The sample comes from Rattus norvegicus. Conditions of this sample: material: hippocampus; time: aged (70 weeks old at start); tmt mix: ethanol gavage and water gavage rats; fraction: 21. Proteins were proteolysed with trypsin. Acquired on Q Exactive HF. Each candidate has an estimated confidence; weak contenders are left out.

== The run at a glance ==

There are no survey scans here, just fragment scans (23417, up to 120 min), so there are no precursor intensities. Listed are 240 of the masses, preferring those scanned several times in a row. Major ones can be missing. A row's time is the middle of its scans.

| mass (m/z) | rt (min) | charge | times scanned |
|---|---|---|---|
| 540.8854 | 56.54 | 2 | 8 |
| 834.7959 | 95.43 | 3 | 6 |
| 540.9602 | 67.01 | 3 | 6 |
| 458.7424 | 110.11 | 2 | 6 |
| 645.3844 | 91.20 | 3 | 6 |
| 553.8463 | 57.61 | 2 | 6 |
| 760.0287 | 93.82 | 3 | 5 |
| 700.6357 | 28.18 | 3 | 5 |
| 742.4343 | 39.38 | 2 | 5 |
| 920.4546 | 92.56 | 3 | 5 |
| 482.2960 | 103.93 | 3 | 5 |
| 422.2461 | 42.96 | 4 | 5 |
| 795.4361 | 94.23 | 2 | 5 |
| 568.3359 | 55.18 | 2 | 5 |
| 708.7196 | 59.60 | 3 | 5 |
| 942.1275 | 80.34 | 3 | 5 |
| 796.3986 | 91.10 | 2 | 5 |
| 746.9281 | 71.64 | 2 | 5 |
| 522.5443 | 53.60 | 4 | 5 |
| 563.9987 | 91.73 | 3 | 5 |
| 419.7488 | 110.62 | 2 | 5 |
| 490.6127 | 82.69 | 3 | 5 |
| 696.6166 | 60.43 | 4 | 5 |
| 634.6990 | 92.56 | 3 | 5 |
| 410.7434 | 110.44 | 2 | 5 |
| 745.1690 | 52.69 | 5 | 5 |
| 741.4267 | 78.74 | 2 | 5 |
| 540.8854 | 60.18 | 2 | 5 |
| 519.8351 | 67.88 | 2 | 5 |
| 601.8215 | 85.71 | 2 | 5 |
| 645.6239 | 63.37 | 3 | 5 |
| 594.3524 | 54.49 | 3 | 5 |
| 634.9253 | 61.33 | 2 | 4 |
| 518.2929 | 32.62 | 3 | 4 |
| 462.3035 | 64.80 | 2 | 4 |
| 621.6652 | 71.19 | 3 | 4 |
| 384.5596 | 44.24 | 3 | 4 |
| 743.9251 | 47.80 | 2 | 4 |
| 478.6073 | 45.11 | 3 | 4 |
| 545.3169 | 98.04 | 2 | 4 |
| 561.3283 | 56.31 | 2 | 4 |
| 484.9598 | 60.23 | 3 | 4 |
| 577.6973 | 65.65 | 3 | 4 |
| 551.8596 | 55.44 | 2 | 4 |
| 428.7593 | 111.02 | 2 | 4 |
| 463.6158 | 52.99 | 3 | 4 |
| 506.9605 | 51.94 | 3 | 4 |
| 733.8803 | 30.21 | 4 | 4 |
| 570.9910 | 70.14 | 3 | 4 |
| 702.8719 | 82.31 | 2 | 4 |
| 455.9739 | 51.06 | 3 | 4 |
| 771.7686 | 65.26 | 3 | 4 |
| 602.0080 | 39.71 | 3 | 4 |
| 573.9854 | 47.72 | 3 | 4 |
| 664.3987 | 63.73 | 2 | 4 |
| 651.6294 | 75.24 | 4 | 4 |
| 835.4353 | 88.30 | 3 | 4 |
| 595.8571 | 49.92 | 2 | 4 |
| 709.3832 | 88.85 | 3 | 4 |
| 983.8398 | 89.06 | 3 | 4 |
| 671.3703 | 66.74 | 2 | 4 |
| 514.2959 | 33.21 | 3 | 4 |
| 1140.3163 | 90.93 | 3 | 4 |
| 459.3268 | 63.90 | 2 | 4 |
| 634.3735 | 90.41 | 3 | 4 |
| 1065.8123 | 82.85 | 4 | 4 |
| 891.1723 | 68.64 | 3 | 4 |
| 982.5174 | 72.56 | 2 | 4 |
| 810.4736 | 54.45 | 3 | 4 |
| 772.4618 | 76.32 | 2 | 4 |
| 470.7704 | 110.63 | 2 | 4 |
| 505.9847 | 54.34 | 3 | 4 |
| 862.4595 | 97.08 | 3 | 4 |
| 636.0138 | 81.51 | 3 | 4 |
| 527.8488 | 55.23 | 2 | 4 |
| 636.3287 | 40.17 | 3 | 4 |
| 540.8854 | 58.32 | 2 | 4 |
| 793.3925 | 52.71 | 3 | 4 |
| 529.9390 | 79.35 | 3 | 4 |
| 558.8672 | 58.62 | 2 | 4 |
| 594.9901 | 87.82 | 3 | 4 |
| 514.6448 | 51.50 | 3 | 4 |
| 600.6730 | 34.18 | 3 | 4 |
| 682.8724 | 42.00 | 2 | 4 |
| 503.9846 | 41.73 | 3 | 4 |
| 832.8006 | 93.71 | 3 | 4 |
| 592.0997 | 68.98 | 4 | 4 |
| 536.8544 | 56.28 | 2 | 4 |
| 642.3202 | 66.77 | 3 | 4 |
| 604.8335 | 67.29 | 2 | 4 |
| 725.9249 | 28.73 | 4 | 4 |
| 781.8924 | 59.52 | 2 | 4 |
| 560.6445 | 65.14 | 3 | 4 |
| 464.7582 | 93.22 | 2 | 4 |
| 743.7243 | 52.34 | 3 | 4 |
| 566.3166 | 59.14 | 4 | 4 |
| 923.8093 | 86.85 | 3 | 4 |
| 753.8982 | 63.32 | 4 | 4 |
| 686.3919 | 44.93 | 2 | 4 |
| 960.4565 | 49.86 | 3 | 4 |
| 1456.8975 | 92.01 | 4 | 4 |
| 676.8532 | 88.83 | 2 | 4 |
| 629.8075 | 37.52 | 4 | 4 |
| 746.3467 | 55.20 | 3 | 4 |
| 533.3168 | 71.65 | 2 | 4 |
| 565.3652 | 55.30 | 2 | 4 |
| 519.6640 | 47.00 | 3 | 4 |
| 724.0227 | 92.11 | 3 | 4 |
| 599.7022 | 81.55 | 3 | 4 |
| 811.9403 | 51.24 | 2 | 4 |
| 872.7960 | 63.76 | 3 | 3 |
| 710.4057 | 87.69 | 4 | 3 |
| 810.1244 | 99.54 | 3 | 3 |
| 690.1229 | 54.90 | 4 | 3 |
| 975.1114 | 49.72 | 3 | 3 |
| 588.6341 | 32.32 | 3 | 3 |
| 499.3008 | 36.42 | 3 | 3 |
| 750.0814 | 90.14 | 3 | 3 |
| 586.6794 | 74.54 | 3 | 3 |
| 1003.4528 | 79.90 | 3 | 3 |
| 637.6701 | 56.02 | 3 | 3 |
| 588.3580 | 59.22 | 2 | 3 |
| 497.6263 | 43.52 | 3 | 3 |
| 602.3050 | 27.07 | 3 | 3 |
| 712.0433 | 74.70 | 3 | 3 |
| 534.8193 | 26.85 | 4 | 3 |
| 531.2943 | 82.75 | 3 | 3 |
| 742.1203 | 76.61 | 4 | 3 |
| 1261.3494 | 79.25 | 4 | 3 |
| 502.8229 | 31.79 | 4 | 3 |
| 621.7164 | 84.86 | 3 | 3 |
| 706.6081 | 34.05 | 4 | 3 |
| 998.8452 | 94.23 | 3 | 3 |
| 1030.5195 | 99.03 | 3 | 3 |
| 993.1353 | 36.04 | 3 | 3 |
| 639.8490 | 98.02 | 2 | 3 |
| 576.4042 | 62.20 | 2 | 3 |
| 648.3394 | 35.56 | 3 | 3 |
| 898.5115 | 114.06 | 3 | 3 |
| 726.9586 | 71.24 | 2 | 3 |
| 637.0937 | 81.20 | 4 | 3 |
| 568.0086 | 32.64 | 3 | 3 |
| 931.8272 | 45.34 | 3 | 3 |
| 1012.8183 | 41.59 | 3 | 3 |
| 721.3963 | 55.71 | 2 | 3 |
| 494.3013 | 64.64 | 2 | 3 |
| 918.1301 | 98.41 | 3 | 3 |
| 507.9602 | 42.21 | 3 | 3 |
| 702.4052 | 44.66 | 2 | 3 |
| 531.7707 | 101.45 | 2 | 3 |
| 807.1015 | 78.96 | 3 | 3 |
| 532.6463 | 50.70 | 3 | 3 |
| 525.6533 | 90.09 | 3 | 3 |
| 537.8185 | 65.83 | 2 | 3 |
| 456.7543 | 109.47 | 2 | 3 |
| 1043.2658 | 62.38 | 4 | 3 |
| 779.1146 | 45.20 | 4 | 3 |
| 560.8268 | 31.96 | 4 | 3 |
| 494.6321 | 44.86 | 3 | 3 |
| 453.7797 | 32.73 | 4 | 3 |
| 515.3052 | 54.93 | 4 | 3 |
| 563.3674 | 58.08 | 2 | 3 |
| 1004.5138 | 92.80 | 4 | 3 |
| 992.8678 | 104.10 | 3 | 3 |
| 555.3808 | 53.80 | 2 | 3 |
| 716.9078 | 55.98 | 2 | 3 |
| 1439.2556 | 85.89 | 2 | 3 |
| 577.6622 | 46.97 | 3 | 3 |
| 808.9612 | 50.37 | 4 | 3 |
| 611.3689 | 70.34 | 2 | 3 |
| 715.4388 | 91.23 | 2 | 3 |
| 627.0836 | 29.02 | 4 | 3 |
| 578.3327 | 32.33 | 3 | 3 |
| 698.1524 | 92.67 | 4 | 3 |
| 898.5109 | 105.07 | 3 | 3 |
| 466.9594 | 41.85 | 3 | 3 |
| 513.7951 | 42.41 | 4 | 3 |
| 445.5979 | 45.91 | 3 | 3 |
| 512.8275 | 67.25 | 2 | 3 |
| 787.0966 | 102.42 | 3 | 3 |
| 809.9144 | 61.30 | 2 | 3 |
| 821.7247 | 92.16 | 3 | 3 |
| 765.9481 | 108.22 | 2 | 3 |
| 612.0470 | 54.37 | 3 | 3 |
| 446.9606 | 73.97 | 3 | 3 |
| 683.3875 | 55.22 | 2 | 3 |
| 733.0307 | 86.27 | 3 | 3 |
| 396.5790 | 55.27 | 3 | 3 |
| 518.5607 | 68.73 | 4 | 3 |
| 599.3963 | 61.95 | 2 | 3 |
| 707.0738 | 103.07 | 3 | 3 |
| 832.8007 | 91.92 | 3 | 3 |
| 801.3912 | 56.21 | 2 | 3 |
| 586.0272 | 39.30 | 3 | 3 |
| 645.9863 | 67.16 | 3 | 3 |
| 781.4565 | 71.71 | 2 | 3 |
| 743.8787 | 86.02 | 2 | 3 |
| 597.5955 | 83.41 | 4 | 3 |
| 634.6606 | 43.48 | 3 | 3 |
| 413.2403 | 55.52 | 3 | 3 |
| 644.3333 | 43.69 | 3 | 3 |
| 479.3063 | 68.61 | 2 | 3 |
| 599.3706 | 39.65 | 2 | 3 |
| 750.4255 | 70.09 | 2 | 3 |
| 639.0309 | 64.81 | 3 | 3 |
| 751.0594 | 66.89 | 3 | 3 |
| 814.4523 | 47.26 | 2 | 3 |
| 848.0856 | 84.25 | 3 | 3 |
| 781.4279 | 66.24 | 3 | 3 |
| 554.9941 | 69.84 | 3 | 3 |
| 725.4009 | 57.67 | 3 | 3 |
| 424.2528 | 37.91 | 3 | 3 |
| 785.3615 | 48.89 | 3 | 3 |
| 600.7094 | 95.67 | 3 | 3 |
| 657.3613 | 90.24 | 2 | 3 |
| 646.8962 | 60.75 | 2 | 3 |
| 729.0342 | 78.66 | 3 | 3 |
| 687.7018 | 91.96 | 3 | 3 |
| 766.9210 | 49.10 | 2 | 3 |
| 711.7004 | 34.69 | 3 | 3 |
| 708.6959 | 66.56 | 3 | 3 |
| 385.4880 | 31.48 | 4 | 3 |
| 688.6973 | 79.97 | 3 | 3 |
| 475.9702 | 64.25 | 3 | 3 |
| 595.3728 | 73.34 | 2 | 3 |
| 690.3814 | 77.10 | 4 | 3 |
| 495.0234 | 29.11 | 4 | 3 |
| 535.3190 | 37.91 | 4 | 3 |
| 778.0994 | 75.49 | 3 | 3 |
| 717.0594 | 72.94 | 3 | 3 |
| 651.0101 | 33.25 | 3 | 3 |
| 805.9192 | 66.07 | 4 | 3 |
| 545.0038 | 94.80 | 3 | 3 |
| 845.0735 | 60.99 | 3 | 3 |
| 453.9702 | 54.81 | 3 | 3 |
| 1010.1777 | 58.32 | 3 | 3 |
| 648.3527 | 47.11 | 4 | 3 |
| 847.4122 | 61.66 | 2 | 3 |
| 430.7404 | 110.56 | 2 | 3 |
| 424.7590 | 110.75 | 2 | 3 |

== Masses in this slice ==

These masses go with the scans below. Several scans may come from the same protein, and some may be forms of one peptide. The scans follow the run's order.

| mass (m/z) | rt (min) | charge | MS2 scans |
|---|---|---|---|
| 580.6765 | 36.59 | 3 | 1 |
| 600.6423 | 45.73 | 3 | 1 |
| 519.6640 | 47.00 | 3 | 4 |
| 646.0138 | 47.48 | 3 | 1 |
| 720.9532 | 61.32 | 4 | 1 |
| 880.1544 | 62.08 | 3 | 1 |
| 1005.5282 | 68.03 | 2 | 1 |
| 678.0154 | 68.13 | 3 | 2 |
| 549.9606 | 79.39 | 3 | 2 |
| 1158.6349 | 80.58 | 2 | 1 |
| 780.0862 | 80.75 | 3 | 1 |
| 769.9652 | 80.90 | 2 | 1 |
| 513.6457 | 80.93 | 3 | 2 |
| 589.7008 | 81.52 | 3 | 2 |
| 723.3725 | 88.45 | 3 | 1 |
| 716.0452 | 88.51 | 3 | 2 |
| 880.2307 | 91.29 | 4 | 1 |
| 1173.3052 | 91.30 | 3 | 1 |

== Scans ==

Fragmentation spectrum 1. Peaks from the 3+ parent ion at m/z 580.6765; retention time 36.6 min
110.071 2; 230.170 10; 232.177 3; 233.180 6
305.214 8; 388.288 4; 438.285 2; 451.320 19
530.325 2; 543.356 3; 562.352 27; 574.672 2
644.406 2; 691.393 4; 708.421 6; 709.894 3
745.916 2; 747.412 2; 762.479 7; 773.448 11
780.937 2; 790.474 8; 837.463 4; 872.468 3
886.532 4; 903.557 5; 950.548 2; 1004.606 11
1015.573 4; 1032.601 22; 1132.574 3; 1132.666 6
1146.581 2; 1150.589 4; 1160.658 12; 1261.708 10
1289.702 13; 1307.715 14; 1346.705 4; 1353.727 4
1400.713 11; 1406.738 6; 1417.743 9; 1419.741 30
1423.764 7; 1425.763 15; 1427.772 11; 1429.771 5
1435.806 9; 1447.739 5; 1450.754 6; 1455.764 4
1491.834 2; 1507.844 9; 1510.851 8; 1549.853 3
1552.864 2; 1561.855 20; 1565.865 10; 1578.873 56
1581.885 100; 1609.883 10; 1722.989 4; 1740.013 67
Top hit: [TMTpro]-RVTELEQEK[TMTpro], probability 99%
Annotation: y1 (451.32), y3 (708.42), y4 (837.46), y5 (950.55), b4 (790.47), b5 (903.56), b6 (1032.60), b7 (1160.66), b8 (1289.70), y2-H2O (562.35), y3-NH3 (691.39), b2-NH3 (543.36), b3-NH3 (644.41), b4-NH3 (773.45), b5-NH3 (886.53), b6-NH3 (1015.57), a4 (762.48), a6 (1004.61), a7 (1132.67), a8 (1261.71), prec-H2O 3+ (574.67), prec (1740.01), intact tag (305.21)

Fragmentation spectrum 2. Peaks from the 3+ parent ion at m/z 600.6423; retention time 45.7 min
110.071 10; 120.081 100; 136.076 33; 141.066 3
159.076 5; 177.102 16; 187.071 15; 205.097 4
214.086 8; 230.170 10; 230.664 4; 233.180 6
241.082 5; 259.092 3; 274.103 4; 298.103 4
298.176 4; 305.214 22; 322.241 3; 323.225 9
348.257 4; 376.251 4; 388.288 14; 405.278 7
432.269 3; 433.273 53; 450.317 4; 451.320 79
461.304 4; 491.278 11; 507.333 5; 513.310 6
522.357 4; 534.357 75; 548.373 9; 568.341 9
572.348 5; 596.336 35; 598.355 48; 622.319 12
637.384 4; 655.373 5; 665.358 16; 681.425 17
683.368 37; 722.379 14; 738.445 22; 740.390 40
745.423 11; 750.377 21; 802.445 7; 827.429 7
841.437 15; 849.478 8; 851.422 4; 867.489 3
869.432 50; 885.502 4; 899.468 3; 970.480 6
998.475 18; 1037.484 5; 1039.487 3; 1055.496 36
Top hit: [TMTpro]-QYSGEEGFM[Oxidation]K[TMTpro], probability 99%
Annotation: y1 (451.32), y2 (598.36), y3 (745.42), y4 (802.45), b1 (433.27), b2 (596.34), b3 (683.37), b4 (740.39), b5 (869.43), b6 (998.48), b7 (1055.50), y2-CH4SO (534.36), y3-CH4SO (681.43), y4-CH4SO (738.45), y5-CH4SO (867.49), b3-H2O (665.36), b4-H2O (722.38), b5-H2O (851.42), b7-H2O (1037.48), a1 (405.28), a2 (568.34), a3 (655.37), a5 (841.44), a6 (970.48), GE-CO internal (159.08), GF-CO internal (177.10), GE internal (187.07), GF internal (205.10), EE-H2O internal (241.08), EE internal (259.09), SGE internal (274.10), immonium F (120.08), immonium Y (136.08), intact tag (305.21)

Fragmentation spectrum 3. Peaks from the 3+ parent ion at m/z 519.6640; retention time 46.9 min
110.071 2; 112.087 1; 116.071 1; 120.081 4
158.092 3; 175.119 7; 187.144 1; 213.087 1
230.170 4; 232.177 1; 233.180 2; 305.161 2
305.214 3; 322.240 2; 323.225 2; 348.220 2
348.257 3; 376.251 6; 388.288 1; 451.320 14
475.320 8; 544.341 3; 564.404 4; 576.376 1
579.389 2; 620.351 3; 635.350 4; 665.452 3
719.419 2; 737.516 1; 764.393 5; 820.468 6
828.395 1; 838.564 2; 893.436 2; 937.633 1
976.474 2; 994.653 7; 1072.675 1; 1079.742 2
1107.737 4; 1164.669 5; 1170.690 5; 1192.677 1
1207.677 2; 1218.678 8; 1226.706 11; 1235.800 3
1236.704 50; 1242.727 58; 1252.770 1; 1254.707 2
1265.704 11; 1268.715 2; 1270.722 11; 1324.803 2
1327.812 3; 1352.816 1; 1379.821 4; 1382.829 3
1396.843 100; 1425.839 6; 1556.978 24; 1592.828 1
Top hit: [TMTpro]-K[TMTpro]TVGLQFR, probability 90%
Annotation: y1 (175.12), y5 (620.35), y6 (719.42), y7 (820.47), b1 (737.52), b2 (838.56), b3 (937.63), b4 (994.65), b5 (1107.74), b6 (1235.80), y1-NH3 (158.09), y2-NH3 (305.16), a5 (1079.74), prec (1556.98), immonium R-NH3 (112.09), immonium F (120.08), intact tag (305.21)

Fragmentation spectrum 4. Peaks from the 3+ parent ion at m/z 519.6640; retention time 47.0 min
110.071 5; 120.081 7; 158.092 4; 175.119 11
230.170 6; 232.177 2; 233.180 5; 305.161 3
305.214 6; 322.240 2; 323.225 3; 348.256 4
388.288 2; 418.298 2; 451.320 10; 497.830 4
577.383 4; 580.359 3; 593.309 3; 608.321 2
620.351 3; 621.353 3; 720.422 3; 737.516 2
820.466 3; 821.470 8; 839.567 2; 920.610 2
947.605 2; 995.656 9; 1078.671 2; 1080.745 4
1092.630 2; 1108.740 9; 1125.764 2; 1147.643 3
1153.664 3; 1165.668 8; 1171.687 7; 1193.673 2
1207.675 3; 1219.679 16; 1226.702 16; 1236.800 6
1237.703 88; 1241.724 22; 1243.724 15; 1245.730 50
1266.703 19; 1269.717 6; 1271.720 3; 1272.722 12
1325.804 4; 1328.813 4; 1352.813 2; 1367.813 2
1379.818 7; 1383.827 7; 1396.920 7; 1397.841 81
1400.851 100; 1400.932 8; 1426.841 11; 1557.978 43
The same precursor as scan 3 and at about the same time. The peaks in common include scan 3's b1, y1, y5 and y7.
Top hit: [TMTpro]-K[TMTpro]TVGLQFR, probability 90%
Annotation: y1 (175.12), y5 (620.35), y7 (820.47), b1 (737.52), b4 2+ (497.83), y1-NH3 (158.09), y2-NH3 (305.16), b3-NH3 (920.61), immonium F (120.08), intact tag (305.21)

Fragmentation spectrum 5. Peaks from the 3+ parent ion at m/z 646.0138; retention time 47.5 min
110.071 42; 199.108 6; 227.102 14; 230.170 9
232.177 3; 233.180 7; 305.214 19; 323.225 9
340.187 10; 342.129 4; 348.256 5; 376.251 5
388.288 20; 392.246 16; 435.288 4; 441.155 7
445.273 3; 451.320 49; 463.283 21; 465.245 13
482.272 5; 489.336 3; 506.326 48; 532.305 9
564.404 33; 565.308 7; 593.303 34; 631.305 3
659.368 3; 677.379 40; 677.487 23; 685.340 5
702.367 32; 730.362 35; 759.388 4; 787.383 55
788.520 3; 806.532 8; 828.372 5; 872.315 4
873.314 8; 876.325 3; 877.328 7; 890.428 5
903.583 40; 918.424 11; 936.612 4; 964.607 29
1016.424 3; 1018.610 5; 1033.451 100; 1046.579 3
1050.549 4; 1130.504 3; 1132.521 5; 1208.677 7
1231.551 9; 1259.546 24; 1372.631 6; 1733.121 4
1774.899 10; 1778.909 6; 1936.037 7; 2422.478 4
Top hit: [TMTpro]-C[Carbamidomethyl]QHGMDPELIK[TMTpro], probability 99%
Annotation: y1 (451.32), y2 (564.40), y3 (677.49), y4 (806.53), y5 (903.58), y6 (1018.61), b1 (465.25), b2 (593.30), b3 (730.36), b4 (787.38), b5 (918.42), b6 (1033.45), b7 (1130.50), b8 (1259.55), b9 (1372.63), y4-H2O (788.52), b6-NH3 (1016.42), a2 (565.31), a3 (702.37), a4 (759.39), a5 (890.43), a8 (1231.55), prec (1936.04), PE-CO internal (199.11), PE internal (227.10), PEL internal (340.19), DPE internal (342.13), HGMD internal (441.16), immonium H (110.07), intact tag (305.21)

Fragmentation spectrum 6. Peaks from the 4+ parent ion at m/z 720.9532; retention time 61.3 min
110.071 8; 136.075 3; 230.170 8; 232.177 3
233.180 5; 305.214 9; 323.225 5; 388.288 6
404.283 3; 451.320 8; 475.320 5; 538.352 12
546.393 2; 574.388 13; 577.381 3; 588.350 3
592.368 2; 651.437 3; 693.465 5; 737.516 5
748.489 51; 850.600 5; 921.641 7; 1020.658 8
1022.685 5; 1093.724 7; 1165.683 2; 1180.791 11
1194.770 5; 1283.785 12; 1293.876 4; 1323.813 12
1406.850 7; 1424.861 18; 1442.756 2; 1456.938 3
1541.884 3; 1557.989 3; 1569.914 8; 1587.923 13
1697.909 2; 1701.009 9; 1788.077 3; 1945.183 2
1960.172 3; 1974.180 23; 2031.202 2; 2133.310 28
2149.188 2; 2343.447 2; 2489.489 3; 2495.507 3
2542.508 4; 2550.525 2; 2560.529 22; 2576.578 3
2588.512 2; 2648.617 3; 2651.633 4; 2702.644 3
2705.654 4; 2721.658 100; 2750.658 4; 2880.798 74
Top hit: [TMTpro]-K[TMTpro]LATATETYIK[TMTpro]PISK[TMTpro], probability 99%
Annotation: y1 (451.32), y2 (538.35), y3 (651.44), y4 (748.49), y5 (1180.79), y6 (1293.88), y7 (1456.94), y8 (1557.99), y10 (1788.08), y12 (1960.17), y13 (2031.20), b1 (737.52), b2 (850.60), b3 (921.64), b4 (1022.69), b5 (1093.72), b6 (1194.77), b7 (1323.81), b8 (1424.86), b9 (1587.92), b10 (1701.01), b11 (2133.31), b13 (2343.45), b8-H2O (1406.85), b9-H2O (1569.91), prec (2880.80), immonium Y (136.08), intact tag (305.21)

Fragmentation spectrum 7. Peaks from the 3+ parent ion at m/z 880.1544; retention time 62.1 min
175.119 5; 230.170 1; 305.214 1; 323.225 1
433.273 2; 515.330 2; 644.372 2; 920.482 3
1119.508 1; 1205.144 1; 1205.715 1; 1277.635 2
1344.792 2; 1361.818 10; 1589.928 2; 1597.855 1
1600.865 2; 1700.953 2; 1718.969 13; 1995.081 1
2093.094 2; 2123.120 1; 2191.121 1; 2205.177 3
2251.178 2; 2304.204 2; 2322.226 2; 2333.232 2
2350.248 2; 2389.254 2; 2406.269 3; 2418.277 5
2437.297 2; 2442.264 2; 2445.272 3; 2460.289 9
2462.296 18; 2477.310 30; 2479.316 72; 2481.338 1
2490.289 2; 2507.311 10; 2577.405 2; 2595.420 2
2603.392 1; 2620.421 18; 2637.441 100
Top hit: [TMTpro]-QLMQDELDRK[TMTpro]EEQVLR, probability 90%
Annotation: y1 (175.12), y4 (515.33), y5 (644.37), y7 (1205.72), y8 (1361.82), y10 (1589.93), y11 (1718.97), y14 (2093.09), b1 (433.27), b5 (920.48), b8 (1277.64), b11 (1995.08), y8-NH3 (1344.79), y11-H2O (1700.95), b14-H2O (2333.23), intact tag (305.21)

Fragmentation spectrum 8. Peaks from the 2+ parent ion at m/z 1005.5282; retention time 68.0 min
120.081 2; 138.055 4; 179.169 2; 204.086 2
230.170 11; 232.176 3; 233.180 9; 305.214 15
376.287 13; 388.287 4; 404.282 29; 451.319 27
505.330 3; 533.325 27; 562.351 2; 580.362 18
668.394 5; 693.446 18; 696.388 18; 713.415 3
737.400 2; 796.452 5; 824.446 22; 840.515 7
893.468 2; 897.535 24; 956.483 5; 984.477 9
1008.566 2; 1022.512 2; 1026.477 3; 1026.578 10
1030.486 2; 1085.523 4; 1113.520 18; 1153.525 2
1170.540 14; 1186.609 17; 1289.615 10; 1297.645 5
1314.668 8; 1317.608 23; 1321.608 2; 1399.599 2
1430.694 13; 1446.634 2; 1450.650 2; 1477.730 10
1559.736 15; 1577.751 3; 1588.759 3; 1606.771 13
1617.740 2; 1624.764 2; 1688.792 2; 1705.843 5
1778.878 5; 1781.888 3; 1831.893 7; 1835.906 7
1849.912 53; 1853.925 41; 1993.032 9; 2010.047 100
Top hit: [TMTpro]-VEYQC[Carbamidomethyl]EGFLEK[TMTpro], probability 99%
Annotation: y1 (451.32), y2 (580.36), y3 (693.45), y4 (840.52), y5 (897.54), y6 (1026.58), y7 (1186.61), y8 (1314.67), y9 (1477.73), y10 (1606.77), b1 (404.28), b2 (533.33), b3 (696.39), b4 (824.45), b5 (984.48), b6 (1113.52), b7 (1170.54), b8 (1317.61), b9 (1430.69), b10 (1559.74), y2-H2O (562.35), y6-H2O (1008.57), y8-NH3 (1297.65), y10-H2O (1588.76), a1 (376.29), a2 (505.33), a3 (668.39), a4 (796.45), a5 (956.48), a6 (1085.52), a8 (1289.62), prec (2010.05), immonium F (120.08), intact tag (305.21)

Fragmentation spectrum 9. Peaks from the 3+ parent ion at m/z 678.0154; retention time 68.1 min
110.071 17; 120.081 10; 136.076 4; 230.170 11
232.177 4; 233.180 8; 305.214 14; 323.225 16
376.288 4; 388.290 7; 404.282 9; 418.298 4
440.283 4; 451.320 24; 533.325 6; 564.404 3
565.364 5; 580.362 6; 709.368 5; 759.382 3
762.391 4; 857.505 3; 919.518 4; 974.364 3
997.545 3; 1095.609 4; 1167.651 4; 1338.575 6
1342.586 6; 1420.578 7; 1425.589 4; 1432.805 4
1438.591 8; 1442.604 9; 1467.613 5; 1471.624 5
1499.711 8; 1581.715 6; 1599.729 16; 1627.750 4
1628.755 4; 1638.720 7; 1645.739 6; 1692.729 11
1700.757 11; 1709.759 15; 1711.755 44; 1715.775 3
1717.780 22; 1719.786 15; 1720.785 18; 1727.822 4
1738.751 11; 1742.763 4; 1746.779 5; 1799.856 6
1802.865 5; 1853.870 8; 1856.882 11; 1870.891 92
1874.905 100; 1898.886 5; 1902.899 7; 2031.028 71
Top hit: no peptide assigned

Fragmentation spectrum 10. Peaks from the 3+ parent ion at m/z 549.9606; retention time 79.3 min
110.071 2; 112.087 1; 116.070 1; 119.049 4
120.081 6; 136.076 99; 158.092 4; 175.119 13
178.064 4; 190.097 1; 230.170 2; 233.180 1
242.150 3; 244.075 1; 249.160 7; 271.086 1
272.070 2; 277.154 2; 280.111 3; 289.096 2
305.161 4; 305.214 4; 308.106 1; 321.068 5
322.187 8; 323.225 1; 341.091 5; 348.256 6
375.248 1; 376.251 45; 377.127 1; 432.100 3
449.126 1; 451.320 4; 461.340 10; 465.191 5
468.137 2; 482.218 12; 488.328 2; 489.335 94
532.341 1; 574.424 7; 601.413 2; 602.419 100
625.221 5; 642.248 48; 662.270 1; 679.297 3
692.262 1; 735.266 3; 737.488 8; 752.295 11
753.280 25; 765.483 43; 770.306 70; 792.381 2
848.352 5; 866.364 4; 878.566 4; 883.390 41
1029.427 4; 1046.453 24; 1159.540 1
Top hit: [TMTpro]-AIIYLQC[Carbamidomethyl]C[Carbamidomethyl]FR, probability 99%
Annotation: y1 (175.12), y2 (322.19), y3 (482.22), y4 (642.25), y5 (770.31), y6 (883.39), y7 (1046.45), y8 (1159.54), b1 (376.25), b2 (489.34), b3 (602.42), b4 (765.48), b5 (878.57), y1-NH3 (158.09), y2-NH3 (305.16), y3-NH3 (465.19), y4-NH3 (625.22), y5-NH3 (753.28), y6-NH3 (866.36), y7-NH3 (1029.43), a1 (348.26), a2 (461.34), a3 (574.42), a4 (737.49), LQ internal (242.15), IY-CO internal (249.16), IY internal (277.15), C[Carbamidomethyl]F-CO internal (280.11), QC[Carbamidomethyl] internal (289.10), C[Carbamidomethyl]F internal (308.11), C[Carbamidomethyl]C[Carbamidomethyl] internal (321.07), QC[Carbamidomethyl]C[Carbamidomethyl] internal (449.13), C[Carbamidomethyl]C[Carbamidomethyl]F internal (468.14), immonium R-NH3 (112.09), immonium F (120.08), immonium Y (136.08), intact tag (305.21)

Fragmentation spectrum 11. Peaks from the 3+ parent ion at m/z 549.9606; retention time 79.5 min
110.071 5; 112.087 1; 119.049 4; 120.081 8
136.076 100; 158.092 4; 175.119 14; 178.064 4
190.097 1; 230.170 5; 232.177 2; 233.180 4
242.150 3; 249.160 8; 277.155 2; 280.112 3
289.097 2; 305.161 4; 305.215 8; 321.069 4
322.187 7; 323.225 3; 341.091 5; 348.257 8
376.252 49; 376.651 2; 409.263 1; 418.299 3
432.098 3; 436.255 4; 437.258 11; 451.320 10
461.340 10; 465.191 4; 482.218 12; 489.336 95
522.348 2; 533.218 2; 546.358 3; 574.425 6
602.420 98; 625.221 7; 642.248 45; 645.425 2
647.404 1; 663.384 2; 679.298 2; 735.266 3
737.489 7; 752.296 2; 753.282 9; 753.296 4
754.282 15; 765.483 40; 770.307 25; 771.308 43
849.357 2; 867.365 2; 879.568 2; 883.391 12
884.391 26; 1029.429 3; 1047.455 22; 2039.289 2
The same precursor as scan 10 and at about the same time. The peaks in common include that scan's b3, b4, y1, y2, y3, y4, y5 and y6.
Top hit: [TMTpro]-AIIYLQC[Carbamidomethyl]C[Carbamidomethyl]FR, probability 99%
Annotation: y1 (175.12), y2 (322.19), y3 (482.22), y4 (642.25), y5 (770.31), y6 (883.39), b1 (376.25), b2 (489.34), b3 (602.42), b4 (765.48), y1-NH3 (158.09), y2-NH3 (305.16), y3-NH3 (465.19), y4-NH3 (625.22), y5-NH3 (753.28), y7-NH3 (1029.43), a1 (348.26), a2 (461.34), a3 (574.43), a4 (737.49), LQ internal (242.15), IY-CO internal (249.16), IY internal (277.16), QC[Carbamidomethyl] internal (289.10), C[Carbamidomethyl]C[Carbamidomethyl] internal (321.07), immonium R-NH3 (112.09), immonium F (120.08), immonium Y (136.08), intact tag (305.22)

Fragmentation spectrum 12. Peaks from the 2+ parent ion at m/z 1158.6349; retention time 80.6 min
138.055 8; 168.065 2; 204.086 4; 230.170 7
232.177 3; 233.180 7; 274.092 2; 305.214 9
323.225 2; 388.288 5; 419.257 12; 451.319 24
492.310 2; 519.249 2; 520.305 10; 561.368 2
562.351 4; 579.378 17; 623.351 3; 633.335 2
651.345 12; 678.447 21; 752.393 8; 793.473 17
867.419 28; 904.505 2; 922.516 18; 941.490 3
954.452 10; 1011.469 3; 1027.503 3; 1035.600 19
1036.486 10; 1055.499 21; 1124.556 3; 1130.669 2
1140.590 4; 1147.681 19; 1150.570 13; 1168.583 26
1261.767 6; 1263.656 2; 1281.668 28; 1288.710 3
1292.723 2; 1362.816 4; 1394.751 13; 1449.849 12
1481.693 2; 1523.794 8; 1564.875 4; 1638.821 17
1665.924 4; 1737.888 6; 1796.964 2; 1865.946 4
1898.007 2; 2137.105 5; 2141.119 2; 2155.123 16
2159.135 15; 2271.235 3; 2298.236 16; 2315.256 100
Top hit: [TMTpro]-NTMTDSTILLEDVQK[TMTpro], probability 99%
Annotation: y1 (451.32), y2 (579.38), y3 (678.45), y4 (793.47), y5 (922.52), y6 (1035.60), y8 (1261.77), y9 (1362.82), y10 (1449.85), y11 (1564.88), y12 (1665.92), y13 (1796.96), y14 (1898.01), b1 (419.26), b2 (520.31), b3 (651.35), b4 (752.39), b5 (867.42), b6 (954.45), b7 (1055.50), b8 (1168.58), b9 (1281.67), b10 (1394.75), b11 (1523.79), b12 (1638.82), b13 (1737.89), b14 (1865.95), y2-H2O (561.37), y2-NH3 (562.35), y5-H2O (904.51), y7-H2O (1130.67), b3-H2O (633.34), b8-H2O (1150.57), b9-H2O (1263.66), a2 (492.31), a3 (623.35), a7 (1027.50), a8 (1140.59), intact tag (305.21)

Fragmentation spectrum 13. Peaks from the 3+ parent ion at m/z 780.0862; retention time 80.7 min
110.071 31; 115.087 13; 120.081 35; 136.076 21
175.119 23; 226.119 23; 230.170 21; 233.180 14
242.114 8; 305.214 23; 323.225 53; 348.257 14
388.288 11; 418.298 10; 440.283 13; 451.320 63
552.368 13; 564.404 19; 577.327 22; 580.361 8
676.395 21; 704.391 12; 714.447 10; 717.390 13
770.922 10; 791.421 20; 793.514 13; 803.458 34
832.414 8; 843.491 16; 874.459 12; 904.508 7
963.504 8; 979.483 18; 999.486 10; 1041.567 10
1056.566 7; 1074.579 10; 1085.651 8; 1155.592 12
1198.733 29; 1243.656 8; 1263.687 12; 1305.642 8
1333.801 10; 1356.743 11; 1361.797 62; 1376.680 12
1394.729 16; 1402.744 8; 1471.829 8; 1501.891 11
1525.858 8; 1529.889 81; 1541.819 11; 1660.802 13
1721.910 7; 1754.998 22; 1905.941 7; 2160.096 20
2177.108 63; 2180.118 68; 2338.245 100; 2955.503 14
Top hit: [TMTpro]-SHFEVSGTVGGLRLTSSSGR, probability 25%; [TMTpro]-NTMTDSTILLEDVQK[TMTpro], carrying a sodium ion in place of a proton (+21.982 Da) at an undetermined site, probability 15%; none of these, probability 60%
The fragments do not clearly separate these candidates.
Annotation, taking the likeliest candidate: y1 (175.12), prec (2338.25), immonium H (110.07), immonium F (120.08), intact tag (305.21)

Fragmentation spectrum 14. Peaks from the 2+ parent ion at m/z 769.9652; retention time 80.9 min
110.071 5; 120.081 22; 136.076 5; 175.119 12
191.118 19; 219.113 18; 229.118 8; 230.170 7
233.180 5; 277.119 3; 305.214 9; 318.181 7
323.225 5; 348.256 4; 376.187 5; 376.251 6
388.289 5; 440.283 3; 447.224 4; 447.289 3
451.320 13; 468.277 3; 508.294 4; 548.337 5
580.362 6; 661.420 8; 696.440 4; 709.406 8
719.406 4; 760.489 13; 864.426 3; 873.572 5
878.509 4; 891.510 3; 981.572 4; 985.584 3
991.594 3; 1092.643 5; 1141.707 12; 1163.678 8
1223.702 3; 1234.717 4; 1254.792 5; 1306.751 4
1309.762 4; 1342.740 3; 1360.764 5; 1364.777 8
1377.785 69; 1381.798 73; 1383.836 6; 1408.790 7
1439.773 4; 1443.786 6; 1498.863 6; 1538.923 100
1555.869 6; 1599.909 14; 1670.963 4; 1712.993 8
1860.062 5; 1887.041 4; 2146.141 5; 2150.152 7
Top hit: [TMTpro]-AATIVLQSYLR, probability 90%
Annotation: y1 (175.12), y7 (878.51), y8 (991.59), y9 (1092.64), y10 (1163.68), b1 (376.25), b2 (447.29), b3 (548.34), b4 (661.42), b5 (760.49), b6 (873.57), a1 (348.26), prec (1538.92), immonium Y (136.08), intact tag (305.21)

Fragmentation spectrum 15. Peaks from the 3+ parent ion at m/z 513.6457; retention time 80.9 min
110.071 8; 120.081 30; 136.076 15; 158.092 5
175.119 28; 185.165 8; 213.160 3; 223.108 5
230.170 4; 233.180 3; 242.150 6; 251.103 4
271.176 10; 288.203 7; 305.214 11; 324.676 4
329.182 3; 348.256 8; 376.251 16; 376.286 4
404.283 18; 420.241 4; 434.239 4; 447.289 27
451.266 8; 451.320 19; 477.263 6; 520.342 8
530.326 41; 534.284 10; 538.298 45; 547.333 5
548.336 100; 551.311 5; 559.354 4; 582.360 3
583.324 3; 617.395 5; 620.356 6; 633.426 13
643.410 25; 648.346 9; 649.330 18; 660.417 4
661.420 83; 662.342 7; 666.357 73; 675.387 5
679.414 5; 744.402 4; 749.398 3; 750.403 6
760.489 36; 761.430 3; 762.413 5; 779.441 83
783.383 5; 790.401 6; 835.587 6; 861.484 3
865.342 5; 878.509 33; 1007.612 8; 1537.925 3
The same neutral mass as scan 14, in a different charge state and at about the same time. Shared peaks include that scan's b1, b2, b3, b4, b5, y1 and y7.
Top hit: [TMTpro]-AATIVLQSYLR, probability 99%
Annotation: y1 (175.12), y2 (288.20), y3 (451.27), y4 (538.30), y5 (666.36), y6 (779.44), y7 (878.51), b1 (376.25), b2 (447.29), b3 (548.34), b4 (661.42), b5 (760.49), y1-NH3 (158.09), y2-NH3 (271.18), y3-NH3 (434.24), y5-H2O (648.35), y5-NH3 (649.33), y5-H2O 2+ (324.68), y6-H2O (761.43), y6-NH3 (762.41), y7-NH3 (861.48), b3-H2O (530.33), b4-H2O (643.41), a1 (348.26), a3 (520.34), a4 (633.43), IV-CO internal (185.17), IV internal (213.16), SY-CO internal (223.11), LQ internal (242.15), SY internal (251.10), LQS internal (329.18), immonium Y (136.08), intact tag (305.21)

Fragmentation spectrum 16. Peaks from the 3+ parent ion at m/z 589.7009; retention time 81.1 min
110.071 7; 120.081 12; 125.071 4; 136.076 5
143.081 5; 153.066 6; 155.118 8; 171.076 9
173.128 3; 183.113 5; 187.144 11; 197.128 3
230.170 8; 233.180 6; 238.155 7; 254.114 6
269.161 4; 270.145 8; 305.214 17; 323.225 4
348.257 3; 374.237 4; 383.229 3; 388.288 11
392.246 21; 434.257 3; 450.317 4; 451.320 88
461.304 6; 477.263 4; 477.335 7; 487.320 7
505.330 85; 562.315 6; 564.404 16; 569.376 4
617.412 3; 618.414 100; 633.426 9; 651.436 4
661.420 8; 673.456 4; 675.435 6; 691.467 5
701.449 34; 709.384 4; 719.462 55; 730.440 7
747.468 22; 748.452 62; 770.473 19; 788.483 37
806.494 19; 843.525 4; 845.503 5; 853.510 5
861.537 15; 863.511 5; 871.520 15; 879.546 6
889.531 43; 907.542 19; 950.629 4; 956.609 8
Top hit: [TMTpro]-SLLTSTINS[Dehydrated]IK[TMTpro], probability 45%; [TMTpro]-SLLTS[Dehydrated]TINSIK[TMTpro], probability 20%; [TMTpro]-SLLTST[Dehydrated]INSIK[TMTpro], probability 15%; none of these, probability 20%
Localization is not certain.
Annotation, taking the likeliest candidate: y1 (451.32), y2 (564.40), y3 (633.43), y4 (747.47), y4 2+ (374.24), b1 (392.25), b2 (505.33), b3 (618.41), b4 (719.46), b5 (806.49), b6 (907.54), y4-NH3 (730.44), y5-NH3 (843.53), b2-H2O (487.32), b4-H2O (701.45), b5-H2O (788.48), b6-H2O (889.53), a2 (477.34), a4 (691.47), a6 (879.55), S[Dehydrated]I-CO internal (155.12), S[Dehydrated]I internal (183.11), intact tag (305.21)

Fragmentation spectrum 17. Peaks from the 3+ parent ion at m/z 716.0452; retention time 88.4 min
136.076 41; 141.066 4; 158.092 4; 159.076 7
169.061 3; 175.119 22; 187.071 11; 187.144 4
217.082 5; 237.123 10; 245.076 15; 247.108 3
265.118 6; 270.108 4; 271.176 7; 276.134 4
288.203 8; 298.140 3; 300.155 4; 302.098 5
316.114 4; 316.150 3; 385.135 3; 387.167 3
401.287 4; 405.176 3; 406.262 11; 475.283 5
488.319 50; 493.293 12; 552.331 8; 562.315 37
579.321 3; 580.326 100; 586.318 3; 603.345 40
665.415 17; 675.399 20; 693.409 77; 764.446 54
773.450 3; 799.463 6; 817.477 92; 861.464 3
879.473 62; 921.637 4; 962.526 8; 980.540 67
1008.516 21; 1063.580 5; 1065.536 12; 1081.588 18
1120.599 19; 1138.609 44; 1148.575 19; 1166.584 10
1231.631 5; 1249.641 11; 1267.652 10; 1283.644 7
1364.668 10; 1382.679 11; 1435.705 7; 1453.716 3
Top hit: [TMTpro]-TSSIADEGTYTLDSILR, probability 99%
Annotation: y1 (175.12), y2 (288.20), y3 (401.29), y4 (488.32), y5 (603.35), y7 (817.48), y8 (980.54), y9 (1081.59), y10 (1138.61), y11 (1267.65), y12 (1382.68), y13 (1453.72), b1 (406.26), b2 (493.29), b3 (580.33), b4 (693.41), b5 (764.45), b6 (879.47), b7 (1008.52), b8 (1065.54), b9 (1166.58), y1-NH3 (158.09), y2-NH3 (271.18), y5-NH3 (586.32), y7-H2O (799.46), y8-H2O (962.53), y9-H2O (1063.58), y10-H2O (1120.60), y11-H2O (1249.64), y12-H2O (1364.67), y13-H2O (1435.71), b2-H2O (475.28), b3-H2O (562.32), b4-H2O (675.40), b6-H2O (861.46), b9-H2O (1148.58), a3 (552.33), a4 (665.42), GT-H2O internal (141.07), GT internal (159.08), AD internal (187.07), DE-CO internal (217.08), TY-CO internal (237.12), DE internal (245.08), TY-H2O internal (247.11), TY internal (265.12), LDS-H2O internal (298.14), IAD internal (300.16), DEG internal (302.10), ADE internal (316.11), LDS internal (316.15), immonium Y (136.08)

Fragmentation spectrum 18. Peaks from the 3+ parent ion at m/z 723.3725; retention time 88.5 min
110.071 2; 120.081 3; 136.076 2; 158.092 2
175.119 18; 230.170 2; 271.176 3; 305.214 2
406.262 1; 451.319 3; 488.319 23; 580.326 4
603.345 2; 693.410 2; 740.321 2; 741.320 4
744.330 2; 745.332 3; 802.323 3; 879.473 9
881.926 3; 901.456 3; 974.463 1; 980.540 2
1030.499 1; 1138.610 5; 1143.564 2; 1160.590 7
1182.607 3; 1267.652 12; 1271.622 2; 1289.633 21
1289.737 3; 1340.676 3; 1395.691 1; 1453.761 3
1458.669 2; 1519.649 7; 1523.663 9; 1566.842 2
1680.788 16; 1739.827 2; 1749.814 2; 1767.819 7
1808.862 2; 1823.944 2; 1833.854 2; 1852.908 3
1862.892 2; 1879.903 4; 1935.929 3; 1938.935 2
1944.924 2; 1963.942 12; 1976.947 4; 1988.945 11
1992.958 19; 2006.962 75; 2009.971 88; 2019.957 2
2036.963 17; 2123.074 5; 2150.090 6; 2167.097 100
Relative to scan 17, the neutral mass is about 21.98 Da heavier. Shared peaks include scan 17's b3, b4, b6, y1, y4, y5, y8 and y10. Moved by the same mass: scan 17's b7 to 1030.50, y11 to 1289.63.
Top hit: [TMTpro]-TSSIADEGTYTLDSILR and a sodium ion in place of a proton (+21.982 Da), position not fixed by the fragments, probability 90%
Annotation: y1 (175.12), y4 (488.32), y5 (603.35), y8 (980.54), y10 (1138.61), y11 (1289.63), y16 2+ (881.93), b1 (406.26), b3 (580.33), b4 (693.41), b6 (879.47), b7 (1030.50), b13 (1680.79), b14 (1767.82), y1-NH3 (158.09), y2-NH3 (271.18), y11-H2O (1271.62), y13-NH3 (1458.67), b14-H2O (1749.81), b15-H2O (1862.89), a14 (1739.83), immonium Y (136.08), intact tag (305.21)

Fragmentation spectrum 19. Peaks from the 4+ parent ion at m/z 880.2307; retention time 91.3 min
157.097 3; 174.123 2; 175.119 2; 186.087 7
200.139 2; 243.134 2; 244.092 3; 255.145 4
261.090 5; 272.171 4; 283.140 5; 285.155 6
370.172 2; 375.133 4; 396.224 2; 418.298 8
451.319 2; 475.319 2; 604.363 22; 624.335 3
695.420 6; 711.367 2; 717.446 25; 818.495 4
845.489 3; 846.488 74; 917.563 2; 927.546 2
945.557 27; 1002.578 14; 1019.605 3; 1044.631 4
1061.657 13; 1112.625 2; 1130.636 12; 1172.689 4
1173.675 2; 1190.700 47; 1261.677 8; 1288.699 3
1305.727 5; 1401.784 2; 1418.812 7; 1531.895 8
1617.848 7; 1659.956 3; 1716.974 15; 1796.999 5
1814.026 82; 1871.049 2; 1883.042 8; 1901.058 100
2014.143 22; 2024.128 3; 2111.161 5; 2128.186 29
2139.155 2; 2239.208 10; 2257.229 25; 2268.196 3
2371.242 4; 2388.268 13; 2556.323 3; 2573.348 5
Top hit: [TMTpro]-IGELEVGQMENISPGQIIDEPIRPVNIPR, probability 99%
Annotation: y1 (175.12), y2 (272.17), y6 (695.42), y9 (1061.66), y10 (1190.70), y11 (1305.73), y12 (1418.81), y13 (1531.90), y14 (1659.96), y15 (1716.97), y16 (1814.03), y17 (1901.06), y18 (2014.14), y19 (2128.19), y20 (2257.23), y21 (2388.27), y23 (2573.35), b1 (418.30), b2 (475.32), b3 (604.36), b4 (717.45), b5 (846.49), b6 (945.56), b7 (1002.58), b8 (1130.64), b9 (1261.68), b12 (1617.85), y2-NH3 (255.15), y9-NH3 (1044.63), y10-H2O (1172.69), y10-NH3 (1173.68), y11-NH3 (1288.70), y12-NH3 (1401.78), y16-NH3 (1797.00), y17-H2O (1883.04), y19-NH3 (2111.16), y20-H2O (2239.21), y21-NH3 (2371.24), y23-NH3 (2556.32), b6-H2O (927.55), b8-H2O (1112.63), a5 (818.50), a6 (917.56), VG internal (157.10), GQ internal (186.09), EL internal (243.13), EN internal (244.09), ME internal (261.09), PGQ internal (283.14), VGQ internal (285.16), SPGQ internal (370.17), MEN internal (375.13), PGQI internal (396.22), PGQIID internal (624.34)

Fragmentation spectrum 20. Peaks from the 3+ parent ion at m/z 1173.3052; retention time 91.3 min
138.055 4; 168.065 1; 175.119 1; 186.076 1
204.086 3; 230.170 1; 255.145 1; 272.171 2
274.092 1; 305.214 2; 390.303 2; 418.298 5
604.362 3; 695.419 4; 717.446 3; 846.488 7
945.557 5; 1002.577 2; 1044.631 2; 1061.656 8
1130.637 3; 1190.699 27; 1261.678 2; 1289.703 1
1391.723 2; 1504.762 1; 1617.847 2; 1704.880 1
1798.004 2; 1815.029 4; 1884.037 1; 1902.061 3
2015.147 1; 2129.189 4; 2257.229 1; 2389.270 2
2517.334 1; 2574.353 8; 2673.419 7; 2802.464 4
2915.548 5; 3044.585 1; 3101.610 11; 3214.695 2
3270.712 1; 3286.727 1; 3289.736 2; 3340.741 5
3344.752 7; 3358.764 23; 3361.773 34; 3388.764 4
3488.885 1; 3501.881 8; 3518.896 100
The same neutral mass as scan 19, in a different charge state and at about the same time. Recurring here: that scan's b9, b12, y1, y2, y6, y9, y10 and y20.
Top hit: [TMTpro]-IGELEVGQMENISPGQIIDEPIRPVNIPR, probability 99%
Annotation: y1 (175.12), y2 (272.17), y6 (695.42), y9 (1061.66), y10 (1190.70), y20 (2257.23), b1 (418.30), b3 (604.36), b4 (717.45), b5 (846.49), b6 (945.56), b7 (1002.58), b8 (1130.64), b9 (1261.68), b11 (1504.76), b12 (1617.85), b13 (1704.88), y2-NH3 (255.15), y9-NH3 (1044.63), y17-NH3 (1884.04), a1 (390.30), intact tag (305.21)

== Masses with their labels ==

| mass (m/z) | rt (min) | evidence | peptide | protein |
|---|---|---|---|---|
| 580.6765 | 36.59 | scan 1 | [TMTpro]-RVTELEQEK[TMTpro] | a variant or close relative of Myo5a |
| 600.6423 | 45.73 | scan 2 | [TMTpro]-QYSGEEGFM[Oxidation]K[TMTpro] | Myo5a |
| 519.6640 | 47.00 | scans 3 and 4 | [TMTpro]-K[TMTpro]TVGLQFR | Myo5a |
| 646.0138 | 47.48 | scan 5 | [TMTpro]-C[Carbamidomethyl]QHGMDPELIK[TMTpro] | Myo5a |
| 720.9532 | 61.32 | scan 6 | [TMTpro]-K[TMTpro]LATATETYIK[TMTpro]PISK[TMTpro] | Myo5a |
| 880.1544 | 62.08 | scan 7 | [TMTpro]-QLMQDELDRK[TMTpro]EEQVLR | Myo5a |
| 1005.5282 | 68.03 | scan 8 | [TMTpro]-VEYQC[Carbamidomethyl]EGFLEK[TMTpro] | Myo5a |
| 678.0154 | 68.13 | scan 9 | unknown | - |
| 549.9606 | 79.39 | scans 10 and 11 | [TMTpro]-AIIYLQC[Carbamidomethyl]C[Carbamidomethyl]FR | Myo5a |
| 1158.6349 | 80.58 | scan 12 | [TMTpro]-NTMTDSTILLEDVQK[TMTpro] | Myo5a |
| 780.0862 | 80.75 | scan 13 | [TMTpro]-SHFEVSGTVGGLRLTSSSGR (only a guess) | - |
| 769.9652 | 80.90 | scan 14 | [TMTpro]-AATIVLQSYLR | Myo5a |
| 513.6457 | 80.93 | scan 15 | [TMTpro]-AATIVLQSYLR | Myo5a |
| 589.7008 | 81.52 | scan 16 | [TMTpro]-SLLTSTINS[Dehydrated]IK[TMTpro] (site uncertain) | Myo5a |
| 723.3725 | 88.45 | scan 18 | [TMTpro]-TSSIADEGTYTLDSILR with a sodium ion in place of a proton (+21.982 Da); the site is not settled | Myo5a |
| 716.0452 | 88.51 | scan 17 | [TMTpro]-TSSIADEGTYTLDSILR | Myo5a |
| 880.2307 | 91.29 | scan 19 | [TMTpro]-IGELEVGQMENISPGQIIDEPIRPVNIPR | Myo5a |
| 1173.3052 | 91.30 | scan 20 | [TMTpro]-IGELEVGQMENISPGQIIDEPIRPVNIPR | Myo5a |

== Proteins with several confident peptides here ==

- Scans 1, 2, 3, 4, 5, 6, 7, 8, 10, 11, 12, 14, 15, 16, 17, 18, 19 and 20: 13 peptides of Unconventional myosin-Va (Myo5a, Q9QYF3) or of its close relatives.